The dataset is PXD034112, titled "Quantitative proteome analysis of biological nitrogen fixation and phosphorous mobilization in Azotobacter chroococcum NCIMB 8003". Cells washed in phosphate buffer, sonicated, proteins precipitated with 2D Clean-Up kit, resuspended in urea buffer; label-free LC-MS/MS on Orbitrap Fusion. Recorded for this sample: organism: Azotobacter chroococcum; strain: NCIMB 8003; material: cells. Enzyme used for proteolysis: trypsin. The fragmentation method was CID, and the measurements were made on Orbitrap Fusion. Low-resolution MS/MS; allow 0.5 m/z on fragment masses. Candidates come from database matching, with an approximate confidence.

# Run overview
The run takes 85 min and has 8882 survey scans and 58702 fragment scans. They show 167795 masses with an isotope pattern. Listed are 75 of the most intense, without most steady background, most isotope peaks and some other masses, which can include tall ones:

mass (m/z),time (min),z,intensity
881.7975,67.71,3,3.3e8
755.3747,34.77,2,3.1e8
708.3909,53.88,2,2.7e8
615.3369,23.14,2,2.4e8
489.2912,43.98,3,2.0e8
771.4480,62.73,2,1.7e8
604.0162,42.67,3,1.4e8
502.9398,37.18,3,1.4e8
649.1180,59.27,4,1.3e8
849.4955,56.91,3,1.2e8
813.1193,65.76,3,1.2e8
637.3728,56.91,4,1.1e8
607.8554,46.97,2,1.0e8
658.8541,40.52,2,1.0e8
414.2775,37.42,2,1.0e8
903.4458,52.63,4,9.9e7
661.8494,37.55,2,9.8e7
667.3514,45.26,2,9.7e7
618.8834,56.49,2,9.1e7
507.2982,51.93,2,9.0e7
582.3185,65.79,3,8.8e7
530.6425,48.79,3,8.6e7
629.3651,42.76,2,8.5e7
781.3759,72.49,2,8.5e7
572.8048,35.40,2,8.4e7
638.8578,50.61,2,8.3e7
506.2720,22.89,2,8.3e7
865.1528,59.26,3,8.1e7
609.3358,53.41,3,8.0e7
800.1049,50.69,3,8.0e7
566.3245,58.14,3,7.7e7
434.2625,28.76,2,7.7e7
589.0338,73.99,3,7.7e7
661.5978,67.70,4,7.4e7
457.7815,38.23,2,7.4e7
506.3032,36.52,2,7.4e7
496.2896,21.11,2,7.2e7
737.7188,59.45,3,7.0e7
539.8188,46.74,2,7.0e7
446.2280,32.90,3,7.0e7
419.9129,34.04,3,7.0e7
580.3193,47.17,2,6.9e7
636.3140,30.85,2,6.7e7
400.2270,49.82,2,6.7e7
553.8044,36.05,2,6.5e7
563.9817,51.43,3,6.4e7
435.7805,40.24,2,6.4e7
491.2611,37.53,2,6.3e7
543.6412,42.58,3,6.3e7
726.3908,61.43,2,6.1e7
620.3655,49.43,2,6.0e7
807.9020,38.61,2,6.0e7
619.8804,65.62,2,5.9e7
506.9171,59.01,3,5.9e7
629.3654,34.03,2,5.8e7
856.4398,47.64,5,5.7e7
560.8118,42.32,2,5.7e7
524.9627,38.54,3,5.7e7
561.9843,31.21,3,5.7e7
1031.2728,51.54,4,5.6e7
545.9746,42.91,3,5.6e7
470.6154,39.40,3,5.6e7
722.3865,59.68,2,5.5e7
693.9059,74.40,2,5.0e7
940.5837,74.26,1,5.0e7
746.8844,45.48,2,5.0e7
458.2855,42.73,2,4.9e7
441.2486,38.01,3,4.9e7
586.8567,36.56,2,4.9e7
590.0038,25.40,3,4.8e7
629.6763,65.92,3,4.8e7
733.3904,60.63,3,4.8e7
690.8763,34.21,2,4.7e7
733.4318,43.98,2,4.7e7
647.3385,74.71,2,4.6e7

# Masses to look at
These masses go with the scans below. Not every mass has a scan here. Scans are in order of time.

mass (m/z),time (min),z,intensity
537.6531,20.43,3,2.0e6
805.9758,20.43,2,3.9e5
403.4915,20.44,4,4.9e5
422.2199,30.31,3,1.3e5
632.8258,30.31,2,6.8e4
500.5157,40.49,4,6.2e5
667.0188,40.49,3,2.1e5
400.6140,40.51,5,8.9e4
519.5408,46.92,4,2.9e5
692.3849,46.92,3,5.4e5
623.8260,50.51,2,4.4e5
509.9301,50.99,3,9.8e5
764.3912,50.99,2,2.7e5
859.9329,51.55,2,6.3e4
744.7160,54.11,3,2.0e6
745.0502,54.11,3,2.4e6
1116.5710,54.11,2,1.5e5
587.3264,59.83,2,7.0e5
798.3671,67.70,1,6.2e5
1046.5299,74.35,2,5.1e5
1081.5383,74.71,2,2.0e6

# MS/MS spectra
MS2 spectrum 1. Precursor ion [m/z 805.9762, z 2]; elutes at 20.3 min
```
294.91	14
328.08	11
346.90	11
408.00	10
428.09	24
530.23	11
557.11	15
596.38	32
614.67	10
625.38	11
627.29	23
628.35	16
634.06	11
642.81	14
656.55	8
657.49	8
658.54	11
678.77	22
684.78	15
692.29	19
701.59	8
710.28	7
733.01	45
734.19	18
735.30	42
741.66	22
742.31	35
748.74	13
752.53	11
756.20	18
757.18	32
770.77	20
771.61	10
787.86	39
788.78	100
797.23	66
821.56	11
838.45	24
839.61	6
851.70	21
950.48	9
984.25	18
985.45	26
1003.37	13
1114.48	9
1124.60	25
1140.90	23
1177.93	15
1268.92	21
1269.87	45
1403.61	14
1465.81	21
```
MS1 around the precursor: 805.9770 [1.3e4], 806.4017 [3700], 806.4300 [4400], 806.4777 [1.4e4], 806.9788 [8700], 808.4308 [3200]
Putative peptide: VEVAVEKNDRKPVK
Assignment confidence: very strong
Fragment ions: 797.23 is prec-H2O++; 733.01 is b13++; 742.31 is y6; 838.45 is y7-H2O; 627.29 is y5 or b6; 984.25 is b9 or y8; 557.11 is y9++; 328.08 is b3; 839.61 is y7-H2O 13C

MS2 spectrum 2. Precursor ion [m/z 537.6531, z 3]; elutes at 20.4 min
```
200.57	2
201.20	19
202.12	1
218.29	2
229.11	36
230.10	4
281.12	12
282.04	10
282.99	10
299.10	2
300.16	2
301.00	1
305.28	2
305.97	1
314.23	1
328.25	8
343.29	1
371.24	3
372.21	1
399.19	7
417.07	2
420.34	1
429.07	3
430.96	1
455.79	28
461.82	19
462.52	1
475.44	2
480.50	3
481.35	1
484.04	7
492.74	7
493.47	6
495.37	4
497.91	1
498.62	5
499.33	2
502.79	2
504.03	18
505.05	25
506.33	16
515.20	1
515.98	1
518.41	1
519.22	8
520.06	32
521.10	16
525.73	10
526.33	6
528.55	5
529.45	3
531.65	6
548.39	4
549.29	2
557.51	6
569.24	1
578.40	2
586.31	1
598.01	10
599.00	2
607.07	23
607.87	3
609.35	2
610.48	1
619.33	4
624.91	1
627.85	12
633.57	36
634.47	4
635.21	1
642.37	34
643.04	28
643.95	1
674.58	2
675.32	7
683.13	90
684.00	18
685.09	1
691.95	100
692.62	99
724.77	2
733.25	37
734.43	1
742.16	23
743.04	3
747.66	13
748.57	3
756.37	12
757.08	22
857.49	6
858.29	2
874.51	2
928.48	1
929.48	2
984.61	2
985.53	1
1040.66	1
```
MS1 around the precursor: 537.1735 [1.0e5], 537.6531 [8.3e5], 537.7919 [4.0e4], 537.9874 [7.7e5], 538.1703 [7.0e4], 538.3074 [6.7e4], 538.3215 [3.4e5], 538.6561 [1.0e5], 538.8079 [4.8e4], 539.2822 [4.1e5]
Same neutral mass as scan 1, in a different charge state and at about the same time. The peaks in common include that scan's b3, b13++ and y9++.
Putative peptide: VEVAVEKNDRKPVK
Assignment confidence: very strong
Fragment ions: 691.95 is y12++; 683.13 is b12++ or y12-H2O++; 733.25 is b13++; 229.11 is b2; 633.57 is y11-H2O++; 642.37 is y11++; 505.05 is y13+++; 607.07 is y10++; 461.82 is y12+++; 201.20 is a2; 747.66 is y13-H2O++; 756.37 is y13++; 598.01 is y10-H2O++; 328.25 is b3; 399.19 is b4; 557.51 is y9++; 300.16 is a3

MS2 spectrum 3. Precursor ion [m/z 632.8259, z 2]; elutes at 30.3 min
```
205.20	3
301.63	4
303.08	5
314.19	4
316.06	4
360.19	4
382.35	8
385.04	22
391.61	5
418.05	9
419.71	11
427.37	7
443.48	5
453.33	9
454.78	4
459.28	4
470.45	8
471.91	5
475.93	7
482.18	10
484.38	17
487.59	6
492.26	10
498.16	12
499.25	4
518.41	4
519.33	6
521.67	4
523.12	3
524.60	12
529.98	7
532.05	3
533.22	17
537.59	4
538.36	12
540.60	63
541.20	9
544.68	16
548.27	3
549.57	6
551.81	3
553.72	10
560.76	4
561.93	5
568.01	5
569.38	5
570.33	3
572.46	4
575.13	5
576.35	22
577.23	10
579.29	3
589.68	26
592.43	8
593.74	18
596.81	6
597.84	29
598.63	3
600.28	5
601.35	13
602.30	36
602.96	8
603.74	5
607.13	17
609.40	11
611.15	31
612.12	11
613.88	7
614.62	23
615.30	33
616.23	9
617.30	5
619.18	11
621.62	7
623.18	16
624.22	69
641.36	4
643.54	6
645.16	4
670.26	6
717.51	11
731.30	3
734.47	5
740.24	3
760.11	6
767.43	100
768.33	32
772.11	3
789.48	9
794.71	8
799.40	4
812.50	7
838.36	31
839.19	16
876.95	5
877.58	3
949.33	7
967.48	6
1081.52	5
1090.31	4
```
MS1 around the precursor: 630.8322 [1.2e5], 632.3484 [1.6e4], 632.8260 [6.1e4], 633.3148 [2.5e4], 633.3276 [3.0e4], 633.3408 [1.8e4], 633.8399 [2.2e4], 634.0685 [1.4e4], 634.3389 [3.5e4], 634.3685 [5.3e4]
Putative peptide: IAIEAPHDNER
Assignment confidence: very strong
Fragment ions: 767.43 is y6; 624.22 is prec-H2O++; 540.60 is y9++; 768.33 is y6 13C; 838.36 is y7; 576.35 is y10++; 484.38 is y8++; 533.22 is y4; 839.19 is y7 13C; 498.16 is b5; 419.71 is y7++; 418.05 is y3; 427.37 is b4; 949.33 is y8-H2O; 967.48 is y8; 670.26 is y5; 499.25 is b5 13C

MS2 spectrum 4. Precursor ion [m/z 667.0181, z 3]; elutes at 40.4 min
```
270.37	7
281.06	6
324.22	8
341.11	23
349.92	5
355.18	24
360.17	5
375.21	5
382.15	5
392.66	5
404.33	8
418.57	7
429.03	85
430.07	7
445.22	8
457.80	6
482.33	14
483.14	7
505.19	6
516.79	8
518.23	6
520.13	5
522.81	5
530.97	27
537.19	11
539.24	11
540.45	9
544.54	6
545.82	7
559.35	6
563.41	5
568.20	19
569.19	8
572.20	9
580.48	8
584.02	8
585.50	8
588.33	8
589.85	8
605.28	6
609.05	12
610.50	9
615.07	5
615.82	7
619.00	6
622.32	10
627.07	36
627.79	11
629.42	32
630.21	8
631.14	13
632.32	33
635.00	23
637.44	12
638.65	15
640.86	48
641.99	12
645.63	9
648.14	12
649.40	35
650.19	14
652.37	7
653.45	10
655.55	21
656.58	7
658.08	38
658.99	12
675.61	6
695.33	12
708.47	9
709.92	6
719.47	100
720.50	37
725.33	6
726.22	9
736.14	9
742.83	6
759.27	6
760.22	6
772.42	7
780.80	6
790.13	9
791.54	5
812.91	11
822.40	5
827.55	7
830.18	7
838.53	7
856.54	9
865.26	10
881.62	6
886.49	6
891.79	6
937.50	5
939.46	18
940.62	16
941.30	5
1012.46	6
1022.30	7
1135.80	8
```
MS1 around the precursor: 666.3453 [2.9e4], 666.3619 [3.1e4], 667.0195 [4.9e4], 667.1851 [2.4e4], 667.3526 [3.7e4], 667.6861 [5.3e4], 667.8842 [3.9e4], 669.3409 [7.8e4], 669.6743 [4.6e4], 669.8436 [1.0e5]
Putative peptide: IRPDKDVDGFHPYNIGR
Assignment confidence: very strong
Fragment ions: 719.47 is y6; 429.03 is y7++; 640.86 is b11++; 720.50 is y6 13C; 530.97 is y9++; 939.46 is b8; 482.33 is b4; 695.33 is y12++; 622.32 is y5; 572.20 is b10++; 610.50 is b5; 708.47 is b6-NH3; 856.54 is y7; 588.33 is y10++; 270.37 is b2; 725.33 is b6

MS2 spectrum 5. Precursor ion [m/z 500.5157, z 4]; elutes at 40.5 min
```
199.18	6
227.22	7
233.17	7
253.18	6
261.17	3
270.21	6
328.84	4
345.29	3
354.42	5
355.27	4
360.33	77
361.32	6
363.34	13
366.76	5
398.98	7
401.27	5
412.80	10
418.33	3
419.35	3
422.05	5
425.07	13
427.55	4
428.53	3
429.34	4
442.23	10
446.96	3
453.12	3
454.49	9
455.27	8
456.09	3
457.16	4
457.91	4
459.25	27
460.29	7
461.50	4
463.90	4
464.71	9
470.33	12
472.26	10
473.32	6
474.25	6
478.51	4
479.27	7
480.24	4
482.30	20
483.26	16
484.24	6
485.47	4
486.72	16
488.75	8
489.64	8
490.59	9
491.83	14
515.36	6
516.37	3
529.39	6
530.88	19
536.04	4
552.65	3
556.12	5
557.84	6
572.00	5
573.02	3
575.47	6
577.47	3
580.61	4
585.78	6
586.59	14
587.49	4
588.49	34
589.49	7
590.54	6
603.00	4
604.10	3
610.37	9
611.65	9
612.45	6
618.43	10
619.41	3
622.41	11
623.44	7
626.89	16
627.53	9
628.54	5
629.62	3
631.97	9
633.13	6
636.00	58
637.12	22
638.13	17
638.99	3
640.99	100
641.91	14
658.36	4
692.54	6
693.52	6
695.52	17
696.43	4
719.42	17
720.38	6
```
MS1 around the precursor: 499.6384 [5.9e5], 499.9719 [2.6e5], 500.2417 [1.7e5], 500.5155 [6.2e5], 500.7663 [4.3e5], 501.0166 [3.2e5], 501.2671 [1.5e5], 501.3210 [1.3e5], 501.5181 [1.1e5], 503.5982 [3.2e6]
The same neutral mass as scan 4, at another charge and at about the same time. The peaks in common include scan 4's b4, b5, b11++, y5, y6, y9++, y10++ and y12++.
Putative peptide: IRPDKDVDGFHPYNIGR
Assignment confidence: very strong
Fragment ions: 640.99 is b11++; 360.33 is y6++; 588.49 is y10++; 459.25 is y4; 482.30 is b4; 530.88 is y9++; 695.52 is y12++; 719.42 is y6; 363.34 is b6++; 470.33 is b8++; 622.41 is y5; 442.23 is y4-NH3; 412.80 is b7++; 631.97 is b11-H2O++; 610.37 is b5; 460.29 is y4 13C; 270.21 is b2; 720.38 is y6 13C; 345.29 is y3

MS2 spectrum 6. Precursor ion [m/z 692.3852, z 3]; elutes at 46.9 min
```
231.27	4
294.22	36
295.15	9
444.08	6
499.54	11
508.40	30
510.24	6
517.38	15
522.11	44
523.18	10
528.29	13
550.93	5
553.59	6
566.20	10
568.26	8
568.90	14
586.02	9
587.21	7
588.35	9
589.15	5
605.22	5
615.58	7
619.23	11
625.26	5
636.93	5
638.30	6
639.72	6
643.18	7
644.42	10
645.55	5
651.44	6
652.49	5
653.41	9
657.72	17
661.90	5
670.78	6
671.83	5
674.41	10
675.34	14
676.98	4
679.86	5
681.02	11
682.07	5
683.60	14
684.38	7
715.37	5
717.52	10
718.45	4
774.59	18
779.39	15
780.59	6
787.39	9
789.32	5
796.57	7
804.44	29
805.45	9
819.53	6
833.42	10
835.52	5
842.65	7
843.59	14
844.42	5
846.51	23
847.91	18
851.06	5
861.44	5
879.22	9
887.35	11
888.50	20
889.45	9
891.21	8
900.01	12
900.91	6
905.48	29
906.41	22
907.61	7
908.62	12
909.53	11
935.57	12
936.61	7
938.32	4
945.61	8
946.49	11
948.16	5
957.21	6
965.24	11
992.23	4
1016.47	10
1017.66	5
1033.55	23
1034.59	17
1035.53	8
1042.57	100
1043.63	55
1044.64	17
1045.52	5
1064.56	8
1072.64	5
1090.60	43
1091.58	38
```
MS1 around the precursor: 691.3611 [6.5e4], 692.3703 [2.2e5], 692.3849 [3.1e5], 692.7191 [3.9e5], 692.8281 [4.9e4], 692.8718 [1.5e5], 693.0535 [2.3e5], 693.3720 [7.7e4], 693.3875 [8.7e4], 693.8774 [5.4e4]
Putative peptide: QGARDYLTKPVEENTLLK
Assignment confidence: very strong
Fragment ions: 1042.57 is y9; 1043.63 is y9 13C; 522.11 is y9++; 508.40 is b9-H2O++; 804.44 is b7; 905.48 is b8; 1033.55 is b9; 846.51 is y7; 906.41 is b8 13C; 888.50 is b8-NH3; 774.59 is y13++; 1034.59 is b9 13C; 517.38 is b9++; 528.29 is b5; 908.62 is b16++; 965.24 is b17++ or y17-H2O++; 717.52 is y6; 787.39 is b7-NH3; 586.02 is y10++; 805.45 is b7 13C; 889.45 is b8-NH3 13C; 588.35 is y5; 945.61 is y8; 510.24 is b5-H2O; 679.86 is b12++; 718.45 is y6 13C

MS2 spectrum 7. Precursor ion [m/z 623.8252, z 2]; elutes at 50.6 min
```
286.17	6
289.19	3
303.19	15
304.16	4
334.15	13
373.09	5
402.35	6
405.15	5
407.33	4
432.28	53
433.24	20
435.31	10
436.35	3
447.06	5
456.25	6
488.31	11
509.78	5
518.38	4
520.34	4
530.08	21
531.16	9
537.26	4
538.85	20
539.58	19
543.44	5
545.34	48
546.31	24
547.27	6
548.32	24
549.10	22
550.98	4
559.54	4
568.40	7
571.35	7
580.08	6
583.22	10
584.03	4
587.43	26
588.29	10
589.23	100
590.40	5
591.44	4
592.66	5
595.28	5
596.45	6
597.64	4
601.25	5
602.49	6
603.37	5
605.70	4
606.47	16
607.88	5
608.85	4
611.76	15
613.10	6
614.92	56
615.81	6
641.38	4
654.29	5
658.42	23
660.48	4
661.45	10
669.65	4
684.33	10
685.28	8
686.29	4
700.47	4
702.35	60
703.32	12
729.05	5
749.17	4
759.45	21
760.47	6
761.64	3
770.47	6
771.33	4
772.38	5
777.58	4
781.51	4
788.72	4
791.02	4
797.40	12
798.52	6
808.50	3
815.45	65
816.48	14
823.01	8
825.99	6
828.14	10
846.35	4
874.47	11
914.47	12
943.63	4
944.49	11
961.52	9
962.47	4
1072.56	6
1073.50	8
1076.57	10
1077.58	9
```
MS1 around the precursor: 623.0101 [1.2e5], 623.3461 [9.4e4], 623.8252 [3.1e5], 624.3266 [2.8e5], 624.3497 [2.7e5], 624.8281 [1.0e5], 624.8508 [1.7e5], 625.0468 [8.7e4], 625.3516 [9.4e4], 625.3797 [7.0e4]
Putative peptide: GLDSDTLLEQR
Assignment confidence: very strong
Fragment ions: 589.23 is b6; 815.45 is b8; 702.35 is b7; 614.92 is prec-H2O++; 432.28 is y3; 545.34 is y4; 658.42 is y5; 759.45 is y6; 538.85 is y9++; 433.24 is y3 13C; 303.19 is y2; 816.48 is b8 13C; 797.40 is b8-H2O; 703.32 is b7 13C; 874.47 is y7; 488.31 is b5; 944.49 is b9; 684.33 is b7-H2O; 1076.57 is y9; 961.52 is y8; 571.35 is b6-H2O; 1072.56 is b10; 760.47 is y6 13C; 798.52 is b8-H2O 13C; 590.40 is b6 13C; 962.47 is y8 13C; 641.38 is y5-NH3

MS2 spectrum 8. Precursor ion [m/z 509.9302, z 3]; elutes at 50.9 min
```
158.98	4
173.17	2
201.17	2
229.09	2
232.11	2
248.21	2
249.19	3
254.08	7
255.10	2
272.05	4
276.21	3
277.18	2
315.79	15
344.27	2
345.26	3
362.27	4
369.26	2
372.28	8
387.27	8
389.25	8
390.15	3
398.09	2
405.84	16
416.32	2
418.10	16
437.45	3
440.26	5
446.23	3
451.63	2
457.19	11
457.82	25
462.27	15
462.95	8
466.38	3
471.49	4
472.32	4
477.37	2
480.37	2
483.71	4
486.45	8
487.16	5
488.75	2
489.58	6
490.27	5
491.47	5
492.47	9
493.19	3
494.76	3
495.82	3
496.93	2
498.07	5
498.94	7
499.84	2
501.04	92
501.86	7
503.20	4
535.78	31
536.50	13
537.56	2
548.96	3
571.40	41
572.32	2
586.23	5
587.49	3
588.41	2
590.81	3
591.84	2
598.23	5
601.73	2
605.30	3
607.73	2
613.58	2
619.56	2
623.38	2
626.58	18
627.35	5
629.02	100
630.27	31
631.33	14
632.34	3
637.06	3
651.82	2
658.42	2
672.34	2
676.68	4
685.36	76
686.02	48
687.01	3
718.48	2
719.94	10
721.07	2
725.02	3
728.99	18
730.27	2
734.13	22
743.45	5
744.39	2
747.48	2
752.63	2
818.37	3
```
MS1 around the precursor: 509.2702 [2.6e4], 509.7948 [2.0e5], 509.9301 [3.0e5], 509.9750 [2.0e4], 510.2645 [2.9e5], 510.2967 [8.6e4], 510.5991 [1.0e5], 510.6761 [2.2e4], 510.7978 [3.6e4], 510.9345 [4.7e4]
Putative peptide: ASLDAFLSDHPQAR
Assignment confidence: very strong
Fragment ions: 629.02 is y11++; 685.36 is y12++; 571.40 is y10++; 535.78 is y9++; 728.99 is y13++; 405.84 is y7++; 462.27 is y8++; 719.94 is y13-H2O++; 387.27 is b4; 486.45 is y13+++; 158.98 is b2; 605.30 is b6

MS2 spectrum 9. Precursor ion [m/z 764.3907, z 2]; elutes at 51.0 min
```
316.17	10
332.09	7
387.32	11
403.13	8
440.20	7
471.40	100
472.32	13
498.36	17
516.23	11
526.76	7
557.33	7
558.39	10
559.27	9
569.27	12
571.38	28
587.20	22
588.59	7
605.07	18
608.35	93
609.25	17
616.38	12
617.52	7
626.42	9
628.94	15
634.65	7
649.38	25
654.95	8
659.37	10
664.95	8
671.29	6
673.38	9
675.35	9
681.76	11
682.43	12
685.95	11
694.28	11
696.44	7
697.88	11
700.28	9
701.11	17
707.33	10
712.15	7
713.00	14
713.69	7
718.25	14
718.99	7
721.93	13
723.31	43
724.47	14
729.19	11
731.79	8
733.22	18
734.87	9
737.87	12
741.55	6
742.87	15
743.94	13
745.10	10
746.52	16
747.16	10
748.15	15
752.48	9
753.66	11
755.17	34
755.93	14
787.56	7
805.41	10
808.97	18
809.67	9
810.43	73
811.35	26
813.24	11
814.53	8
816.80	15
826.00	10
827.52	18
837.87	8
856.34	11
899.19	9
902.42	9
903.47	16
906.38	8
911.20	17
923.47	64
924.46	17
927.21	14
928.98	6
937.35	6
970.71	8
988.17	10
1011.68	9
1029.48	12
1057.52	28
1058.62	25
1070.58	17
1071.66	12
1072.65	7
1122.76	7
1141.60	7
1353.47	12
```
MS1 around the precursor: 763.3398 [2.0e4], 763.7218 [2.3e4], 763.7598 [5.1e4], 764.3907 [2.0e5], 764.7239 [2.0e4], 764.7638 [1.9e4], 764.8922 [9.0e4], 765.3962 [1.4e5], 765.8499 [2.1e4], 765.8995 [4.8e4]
Same neutral mass as scan 8, in a different charge state and at about the same time. Recurring here: that scan's b4, y10++ and y11++.
Putative peptide: ASLDAFLSDHPQAR
Assignment confidence: very strong
Fragment ions: 471.40 is y4; 608.35 is y5; 810.43 is y7; 923.47 is y8; 723.31 is y6; 755.17 is prec-H2O++; 571.38 is y10++; 1057.52 is b10; 811.35 is y7 13C; 1070.58 is y9; 924.46 is y8 13C; 609.25 is y5 13C; 628.94 is y11++; 724.47 is y6 13C; 472.32 is y4 13C; 1071.66 is y9 13C; 387.32 is b4; 805.41 is b8; 902.42 is b9-H2O; 1141.60 is y10; 440.20 is b5-H2O; 787.56 is b8-H2O; 526.76 is y9-H2O++

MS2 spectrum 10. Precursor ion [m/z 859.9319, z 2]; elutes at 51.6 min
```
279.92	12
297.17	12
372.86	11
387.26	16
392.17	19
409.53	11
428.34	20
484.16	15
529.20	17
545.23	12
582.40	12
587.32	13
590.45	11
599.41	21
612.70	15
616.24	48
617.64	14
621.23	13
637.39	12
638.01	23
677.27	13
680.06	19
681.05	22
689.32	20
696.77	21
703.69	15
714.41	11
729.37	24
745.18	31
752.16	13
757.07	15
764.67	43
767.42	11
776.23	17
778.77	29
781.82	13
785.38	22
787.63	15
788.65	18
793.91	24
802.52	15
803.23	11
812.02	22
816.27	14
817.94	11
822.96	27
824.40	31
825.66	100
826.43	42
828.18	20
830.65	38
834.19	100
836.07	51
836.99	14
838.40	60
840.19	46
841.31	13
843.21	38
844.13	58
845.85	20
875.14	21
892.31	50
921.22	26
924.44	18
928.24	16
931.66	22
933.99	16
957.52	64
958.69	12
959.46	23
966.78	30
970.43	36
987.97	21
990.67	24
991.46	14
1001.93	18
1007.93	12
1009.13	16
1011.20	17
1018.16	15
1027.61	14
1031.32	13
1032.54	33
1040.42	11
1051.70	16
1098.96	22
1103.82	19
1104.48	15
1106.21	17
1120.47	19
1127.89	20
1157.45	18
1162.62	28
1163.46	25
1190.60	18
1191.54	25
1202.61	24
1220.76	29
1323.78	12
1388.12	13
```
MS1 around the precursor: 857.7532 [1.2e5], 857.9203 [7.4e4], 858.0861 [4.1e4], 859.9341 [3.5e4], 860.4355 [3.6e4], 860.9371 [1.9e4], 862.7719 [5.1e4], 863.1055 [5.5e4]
Putative peptide: LDDGVGGNVYISPEQR
Assignment confidence: moderate
Fragment ions: 892.31 is y7; 616.24 is y5; 1162.62 is y10; 1163.46 is y10 13C; 729.37 is y6; 1190.60 is b12; 529.20 is y4

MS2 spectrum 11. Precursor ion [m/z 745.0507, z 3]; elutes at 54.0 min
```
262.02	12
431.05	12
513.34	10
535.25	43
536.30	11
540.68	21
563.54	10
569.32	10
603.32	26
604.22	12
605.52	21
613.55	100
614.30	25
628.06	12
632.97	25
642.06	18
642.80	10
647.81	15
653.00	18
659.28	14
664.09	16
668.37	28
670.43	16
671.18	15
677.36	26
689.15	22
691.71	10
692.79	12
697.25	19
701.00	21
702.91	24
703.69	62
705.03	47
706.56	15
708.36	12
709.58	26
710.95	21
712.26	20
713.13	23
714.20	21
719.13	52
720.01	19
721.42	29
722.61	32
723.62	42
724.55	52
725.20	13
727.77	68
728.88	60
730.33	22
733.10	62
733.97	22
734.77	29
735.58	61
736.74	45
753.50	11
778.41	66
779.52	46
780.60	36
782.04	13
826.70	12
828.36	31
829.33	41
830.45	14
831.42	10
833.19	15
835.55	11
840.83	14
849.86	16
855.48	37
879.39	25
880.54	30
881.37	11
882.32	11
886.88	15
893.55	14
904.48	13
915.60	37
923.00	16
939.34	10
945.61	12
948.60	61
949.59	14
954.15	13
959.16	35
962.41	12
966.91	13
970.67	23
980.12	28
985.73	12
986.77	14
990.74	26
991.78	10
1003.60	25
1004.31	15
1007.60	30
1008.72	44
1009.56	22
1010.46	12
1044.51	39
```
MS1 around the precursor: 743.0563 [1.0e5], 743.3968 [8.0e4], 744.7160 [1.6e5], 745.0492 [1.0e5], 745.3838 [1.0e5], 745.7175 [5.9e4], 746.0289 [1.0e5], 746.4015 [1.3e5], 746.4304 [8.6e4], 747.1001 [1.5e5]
Putative peptide: VQVREDTPGNEGATGWFLQK selected as M+1
Assignment confidence: strong
Fragment ions: 613.55 is b11++; 727.77 is b14++; 778.41 is y6; 535.25 is y4; 828.36 is b7; 1007.60 is y9; 721.42 is y5; 677.36 is b13++; 879.39 is y7; 702.91 is y13++; 642.06 is b12++; 923.00 is b17++; 536.30 is y4 13C; 753.50 is y14++

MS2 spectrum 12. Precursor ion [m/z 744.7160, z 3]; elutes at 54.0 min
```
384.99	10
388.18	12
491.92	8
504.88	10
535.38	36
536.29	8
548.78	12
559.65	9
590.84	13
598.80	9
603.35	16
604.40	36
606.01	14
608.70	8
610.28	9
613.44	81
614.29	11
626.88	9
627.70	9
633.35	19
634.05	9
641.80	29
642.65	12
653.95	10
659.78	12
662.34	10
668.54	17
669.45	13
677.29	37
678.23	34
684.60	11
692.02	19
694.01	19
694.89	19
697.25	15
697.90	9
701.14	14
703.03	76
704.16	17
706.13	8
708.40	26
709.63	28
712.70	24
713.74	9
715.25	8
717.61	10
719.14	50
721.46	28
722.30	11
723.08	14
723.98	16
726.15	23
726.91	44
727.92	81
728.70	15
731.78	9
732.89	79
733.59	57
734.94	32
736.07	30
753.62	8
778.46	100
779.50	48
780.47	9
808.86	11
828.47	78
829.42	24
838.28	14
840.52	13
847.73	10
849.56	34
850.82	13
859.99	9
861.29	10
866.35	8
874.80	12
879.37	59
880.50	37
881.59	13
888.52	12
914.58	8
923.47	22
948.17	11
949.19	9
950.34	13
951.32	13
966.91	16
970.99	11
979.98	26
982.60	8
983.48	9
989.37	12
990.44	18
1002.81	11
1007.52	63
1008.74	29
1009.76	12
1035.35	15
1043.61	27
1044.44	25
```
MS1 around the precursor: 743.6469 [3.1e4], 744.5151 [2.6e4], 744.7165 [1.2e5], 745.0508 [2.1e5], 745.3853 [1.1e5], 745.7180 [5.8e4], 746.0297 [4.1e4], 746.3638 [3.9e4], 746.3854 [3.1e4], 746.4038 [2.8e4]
Putative peptide: VQVREDTPGNEGATGWFLQK
Assignment confidence: very strong
Fragment ions: 778.46 is y6; 727.92 is b14++; 613.44 is b11++; 828.47 is b7; 703.03 is y13++; 1007.52 is y9; 879.37 is y7; 779.50 is y6 13C; 677.29 is b13++; 880.50 is y7 13C; 535.38 is y4; 849.56 is b16++; 641.80 is b12++; 721.46 is y5; 1043.61 is b19++; 829.42 is b7 13C; 548.78 is b10++; 722.30 is y5 13C; 536.29 is y4 13C; 753.62 is y14++; 982.60 is b9

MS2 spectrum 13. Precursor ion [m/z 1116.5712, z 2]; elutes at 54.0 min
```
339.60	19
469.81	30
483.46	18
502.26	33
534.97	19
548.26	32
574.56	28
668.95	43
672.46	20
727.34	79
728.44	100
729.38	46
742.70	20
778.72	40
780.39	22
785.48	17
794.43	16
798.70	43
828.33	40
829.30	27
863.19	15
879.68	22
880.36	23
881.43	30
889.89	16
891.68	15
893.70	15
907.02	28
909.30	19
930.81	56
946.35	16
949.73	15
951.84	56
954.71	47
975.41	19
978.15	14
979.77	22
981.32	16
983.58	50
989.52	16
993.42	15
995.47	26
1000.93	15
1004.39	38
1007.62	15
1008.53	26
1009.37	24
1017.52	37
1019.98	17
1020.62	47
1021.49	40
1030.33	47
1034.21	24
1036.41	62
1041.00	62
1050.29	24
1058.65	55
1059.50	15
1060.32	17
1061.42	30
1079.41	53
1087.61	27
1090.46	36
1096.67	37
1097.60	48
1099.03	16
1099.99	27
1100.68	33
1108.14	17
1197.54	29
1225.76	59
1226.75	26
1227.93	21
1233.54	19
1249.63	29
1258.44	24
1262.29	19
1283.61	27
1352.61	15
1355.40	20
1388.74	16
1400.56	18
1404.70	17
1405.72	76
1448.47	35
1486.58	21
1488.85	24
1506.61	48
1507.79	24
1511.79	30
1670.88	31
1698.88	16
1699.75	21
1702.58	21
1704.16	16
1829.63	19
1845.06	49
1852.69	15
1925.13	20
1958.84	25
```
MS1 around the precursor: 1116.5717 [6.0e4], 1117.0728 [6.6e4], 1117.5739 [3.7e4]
Same neutral mass as scan 12, at another charge and at about the same time. Shared peaks include scan 12's b7, y6, y7 and y9.
Putative peptide: VQVREDTPGNEGATGWFLQK
Assignment confidence: very strong
Fragment ions: 727.34 is b6; 1225.76 is b11; 1845.06 is b17; 828.33 is b7; 778.72 is y6; 1096.67 is b10; 1511.79 is b15; 829.30 is b7 13C; 1226.75 is b11 13C; 1488.85 is y14-NH3; 879.68 is y7; 979.77 is b18++; 483.46 is b4; 1404.70 is y13; 1007.62 is y9

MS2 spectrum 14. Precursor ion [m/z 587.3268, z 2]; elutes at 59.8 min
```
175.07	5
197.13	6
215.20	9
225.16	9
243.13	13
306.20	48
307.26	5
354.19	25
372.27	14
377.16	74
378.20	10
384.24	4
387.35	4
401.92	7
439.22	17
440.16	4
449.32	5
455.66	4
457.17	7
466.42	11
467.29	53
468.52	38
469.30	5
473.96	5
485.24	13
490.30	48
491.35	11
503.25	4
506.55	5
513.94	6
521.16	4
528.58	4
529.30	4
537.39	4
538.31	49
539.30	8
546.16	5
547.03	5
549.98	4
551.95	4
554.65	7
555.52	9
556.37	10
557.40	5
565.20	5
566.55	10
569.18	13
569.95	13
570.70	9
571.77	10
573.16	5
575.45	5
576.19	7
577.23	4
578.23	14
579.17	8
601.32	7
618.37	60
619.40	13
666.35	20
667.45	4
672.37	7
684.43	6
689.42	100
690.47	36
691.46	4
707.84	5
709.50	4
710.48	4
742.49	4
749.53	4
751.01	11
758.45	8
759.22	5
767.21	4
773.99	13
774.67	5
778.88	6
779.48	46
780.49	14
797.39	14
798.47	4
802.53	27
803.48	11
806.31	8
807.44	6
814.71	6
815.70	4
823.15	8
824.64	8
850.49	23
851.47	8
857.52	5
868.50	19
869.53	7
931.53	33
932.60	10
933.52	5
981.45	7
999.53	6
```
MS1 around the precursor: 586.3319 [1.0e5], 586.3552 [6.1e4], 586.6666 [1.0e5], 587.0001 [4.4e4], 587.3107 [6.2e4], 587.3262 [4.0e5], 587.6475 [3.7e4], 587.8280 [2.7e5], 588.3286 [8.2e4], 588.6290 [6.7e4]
Putative peptide: EIEIAQIAMR
Assignment confidence: very strong
Fragment ions: 689.42 is y6; 377.16 is y3; 618.37 is y5; 467.29 is b4-H2O; 538.31 is b5-H2O; 490.30 is y4; 306.20 is y2; 779.48 is b7-H2O; 690.47 is y6 13C; 931.53 is y8; 802.53 is y7; 354.19 is b3-H2O; 850.49 is b8-H2O; 666.35 is b6-H2O; 868.50 is b8; 797.39 is b7; 372.27 is b3; 578.23 is prec-H2O++; 485.24 is b4; 243.13 is b2; 619.40 is y5 13C; 803.48 is y7 13C; 491.35 is y4 13C; 466.42 is y8++; 556.37 is b5; 932.60 is y8 13C; 378.20 is y3 13C; 225.16 is b2-H2O; 215.20 is a2; 539.30 is b5-H2O 13C; 869.53 is b8 13C; 601.32 is y5-NH3; 981.45 is b9-H2O; 672.37 is y6-NH3; 999.53 is b9; 684.43 is b6; 175.07 is y1; 557.40 is b5 13C; 798.47 is b7 13C

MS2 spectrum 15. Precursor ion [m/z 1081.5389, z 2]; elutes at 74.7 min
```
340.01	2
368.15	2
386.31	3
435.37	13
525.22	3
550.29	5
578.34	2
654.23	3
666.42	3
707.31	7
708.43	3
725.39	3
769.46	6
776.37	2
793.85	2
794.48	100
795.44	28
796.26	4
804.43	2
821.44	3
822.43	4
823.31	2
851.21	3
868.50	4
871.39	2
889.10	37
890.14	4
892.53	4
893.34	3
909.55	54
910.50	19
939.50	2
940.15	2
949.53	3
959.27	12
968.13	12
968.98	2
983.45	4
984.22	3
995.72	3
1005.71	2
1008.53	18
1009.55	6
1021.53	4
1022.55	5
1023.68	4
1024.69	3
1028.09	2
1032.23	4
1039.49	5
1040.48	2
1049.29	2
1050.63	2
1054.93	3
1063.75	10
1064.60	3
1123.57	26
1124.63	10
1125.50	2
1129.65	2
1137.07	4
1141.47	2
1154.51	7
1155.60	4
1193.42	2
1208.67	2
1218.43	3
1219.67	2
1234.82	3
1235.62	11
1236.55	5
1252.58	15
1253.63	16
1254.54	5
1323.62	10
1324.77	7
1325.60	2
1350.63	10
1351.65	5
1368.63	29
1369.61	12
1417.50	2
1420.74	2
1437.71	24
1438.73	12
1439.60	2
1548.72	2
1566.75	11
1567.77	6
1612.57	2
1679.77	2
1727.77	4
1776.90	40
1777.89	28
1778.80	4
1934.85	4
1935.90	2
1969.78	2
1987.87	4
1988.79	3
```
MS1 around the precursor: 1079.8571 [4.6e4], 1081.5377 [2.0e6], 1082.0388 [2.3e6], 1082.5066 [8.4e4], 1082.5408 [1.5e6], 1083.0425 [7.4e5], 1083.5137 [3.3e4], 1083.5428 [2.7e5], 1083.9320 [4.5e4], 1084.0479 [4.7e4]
Putative peptide: VQGTPLENAEDVDPFDFIR
Assignment confidence: very strong
Fragment ions: 794.48 is y6; 909.55 is y7; 1776.90 is y15; 889.10 is y15++; 1368.63 is b13; 795.44 is y6 13C; 1777.89 is y15 13C; 1123.57 is y9; 1437.71 is y12; 910.50 is b9; 1008.53 is y8; 1253.63 is b12; 1252.58 is y10; 435.37 is y3; 959.27 is y17-H2O++; 968.13 is y17++; 1438.73 is y12 13C; 1369.61 is b13 13C; 1566.75 is y13; 1235.62 is b12-H2O or y10-NH3; 1124.63 is y9 13C; 1323.62 is y11; 1350.63 is b13-H2O; 1324.77 is y11 13C; 1154.51 is b11; 1567.77 is y13 13C; 1009.55 is y8 13C; 550.29 is y4; 1039.49 is b10; 1254.54 is b12 13C; 1022.55 is b10-NH3; 822.43 is b8-NH3; 1727.77 is b16; 1155.60 is b11 13C; 1987.87 is b18; 1021.53 is b10-H2O; 386.31 is b4; 1988.79 is b18 13C; 821.44 is b8-H2O; 725.39 is b7; 368.15 is b4-H2O; 939.50 is y16++; 1420.74 is y12-NH3; 578.34 is b6-H2O; 776.37 is y6-H2O; 1040.48 is b10 13C; 1548.72 is y13-H2O; 823.31 is b8-NH3 13C

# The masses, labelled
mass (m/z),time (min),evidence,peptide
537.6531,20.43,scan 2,VEVAVEKNDRKPVK
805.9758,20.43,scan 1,VEVAVEKNDRKPVK
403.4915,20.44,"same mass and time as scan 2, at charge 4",VEVAVEKNDRKPVK
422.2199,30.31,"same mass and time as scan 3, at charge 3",IAIEAPHDNER
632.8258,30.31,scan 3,IAIEAPHDNER
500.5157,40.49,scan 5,IRPDKDVDGFHPYNIGR
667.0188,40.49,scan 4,IRPDKDVDGFHPYNIGR
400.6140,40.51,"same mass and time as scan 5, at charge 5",IRPDKDVDGFHPYNIGR
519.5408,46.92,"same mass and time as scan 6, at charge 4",QGARDYLTKPVEENTLLK
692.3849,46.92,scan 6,QGARDYLTKPVEENTLLK
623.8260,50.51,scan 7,GLDSDTLLEQR
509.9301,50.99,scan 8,ASLDAFLSDHPQAR
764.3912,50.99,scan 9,ASLDAFLSDHPQAR
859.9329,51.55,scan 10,LDDGVGGNVYISPEQR (uncertain)
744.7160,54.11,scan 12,VQVREDTPGNEGATGWFLQK
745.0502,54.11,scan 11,VQVREDTPGNEGATGWFLQK selected as M+1
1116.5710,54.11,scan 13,VQVREDTPGNEGATGWFLQK
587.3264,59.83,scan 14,EIEIAQIAMR
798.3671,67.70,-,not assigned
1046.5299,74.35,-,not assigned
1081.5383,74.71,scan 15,VQGTPLENAEDVDPFDFIR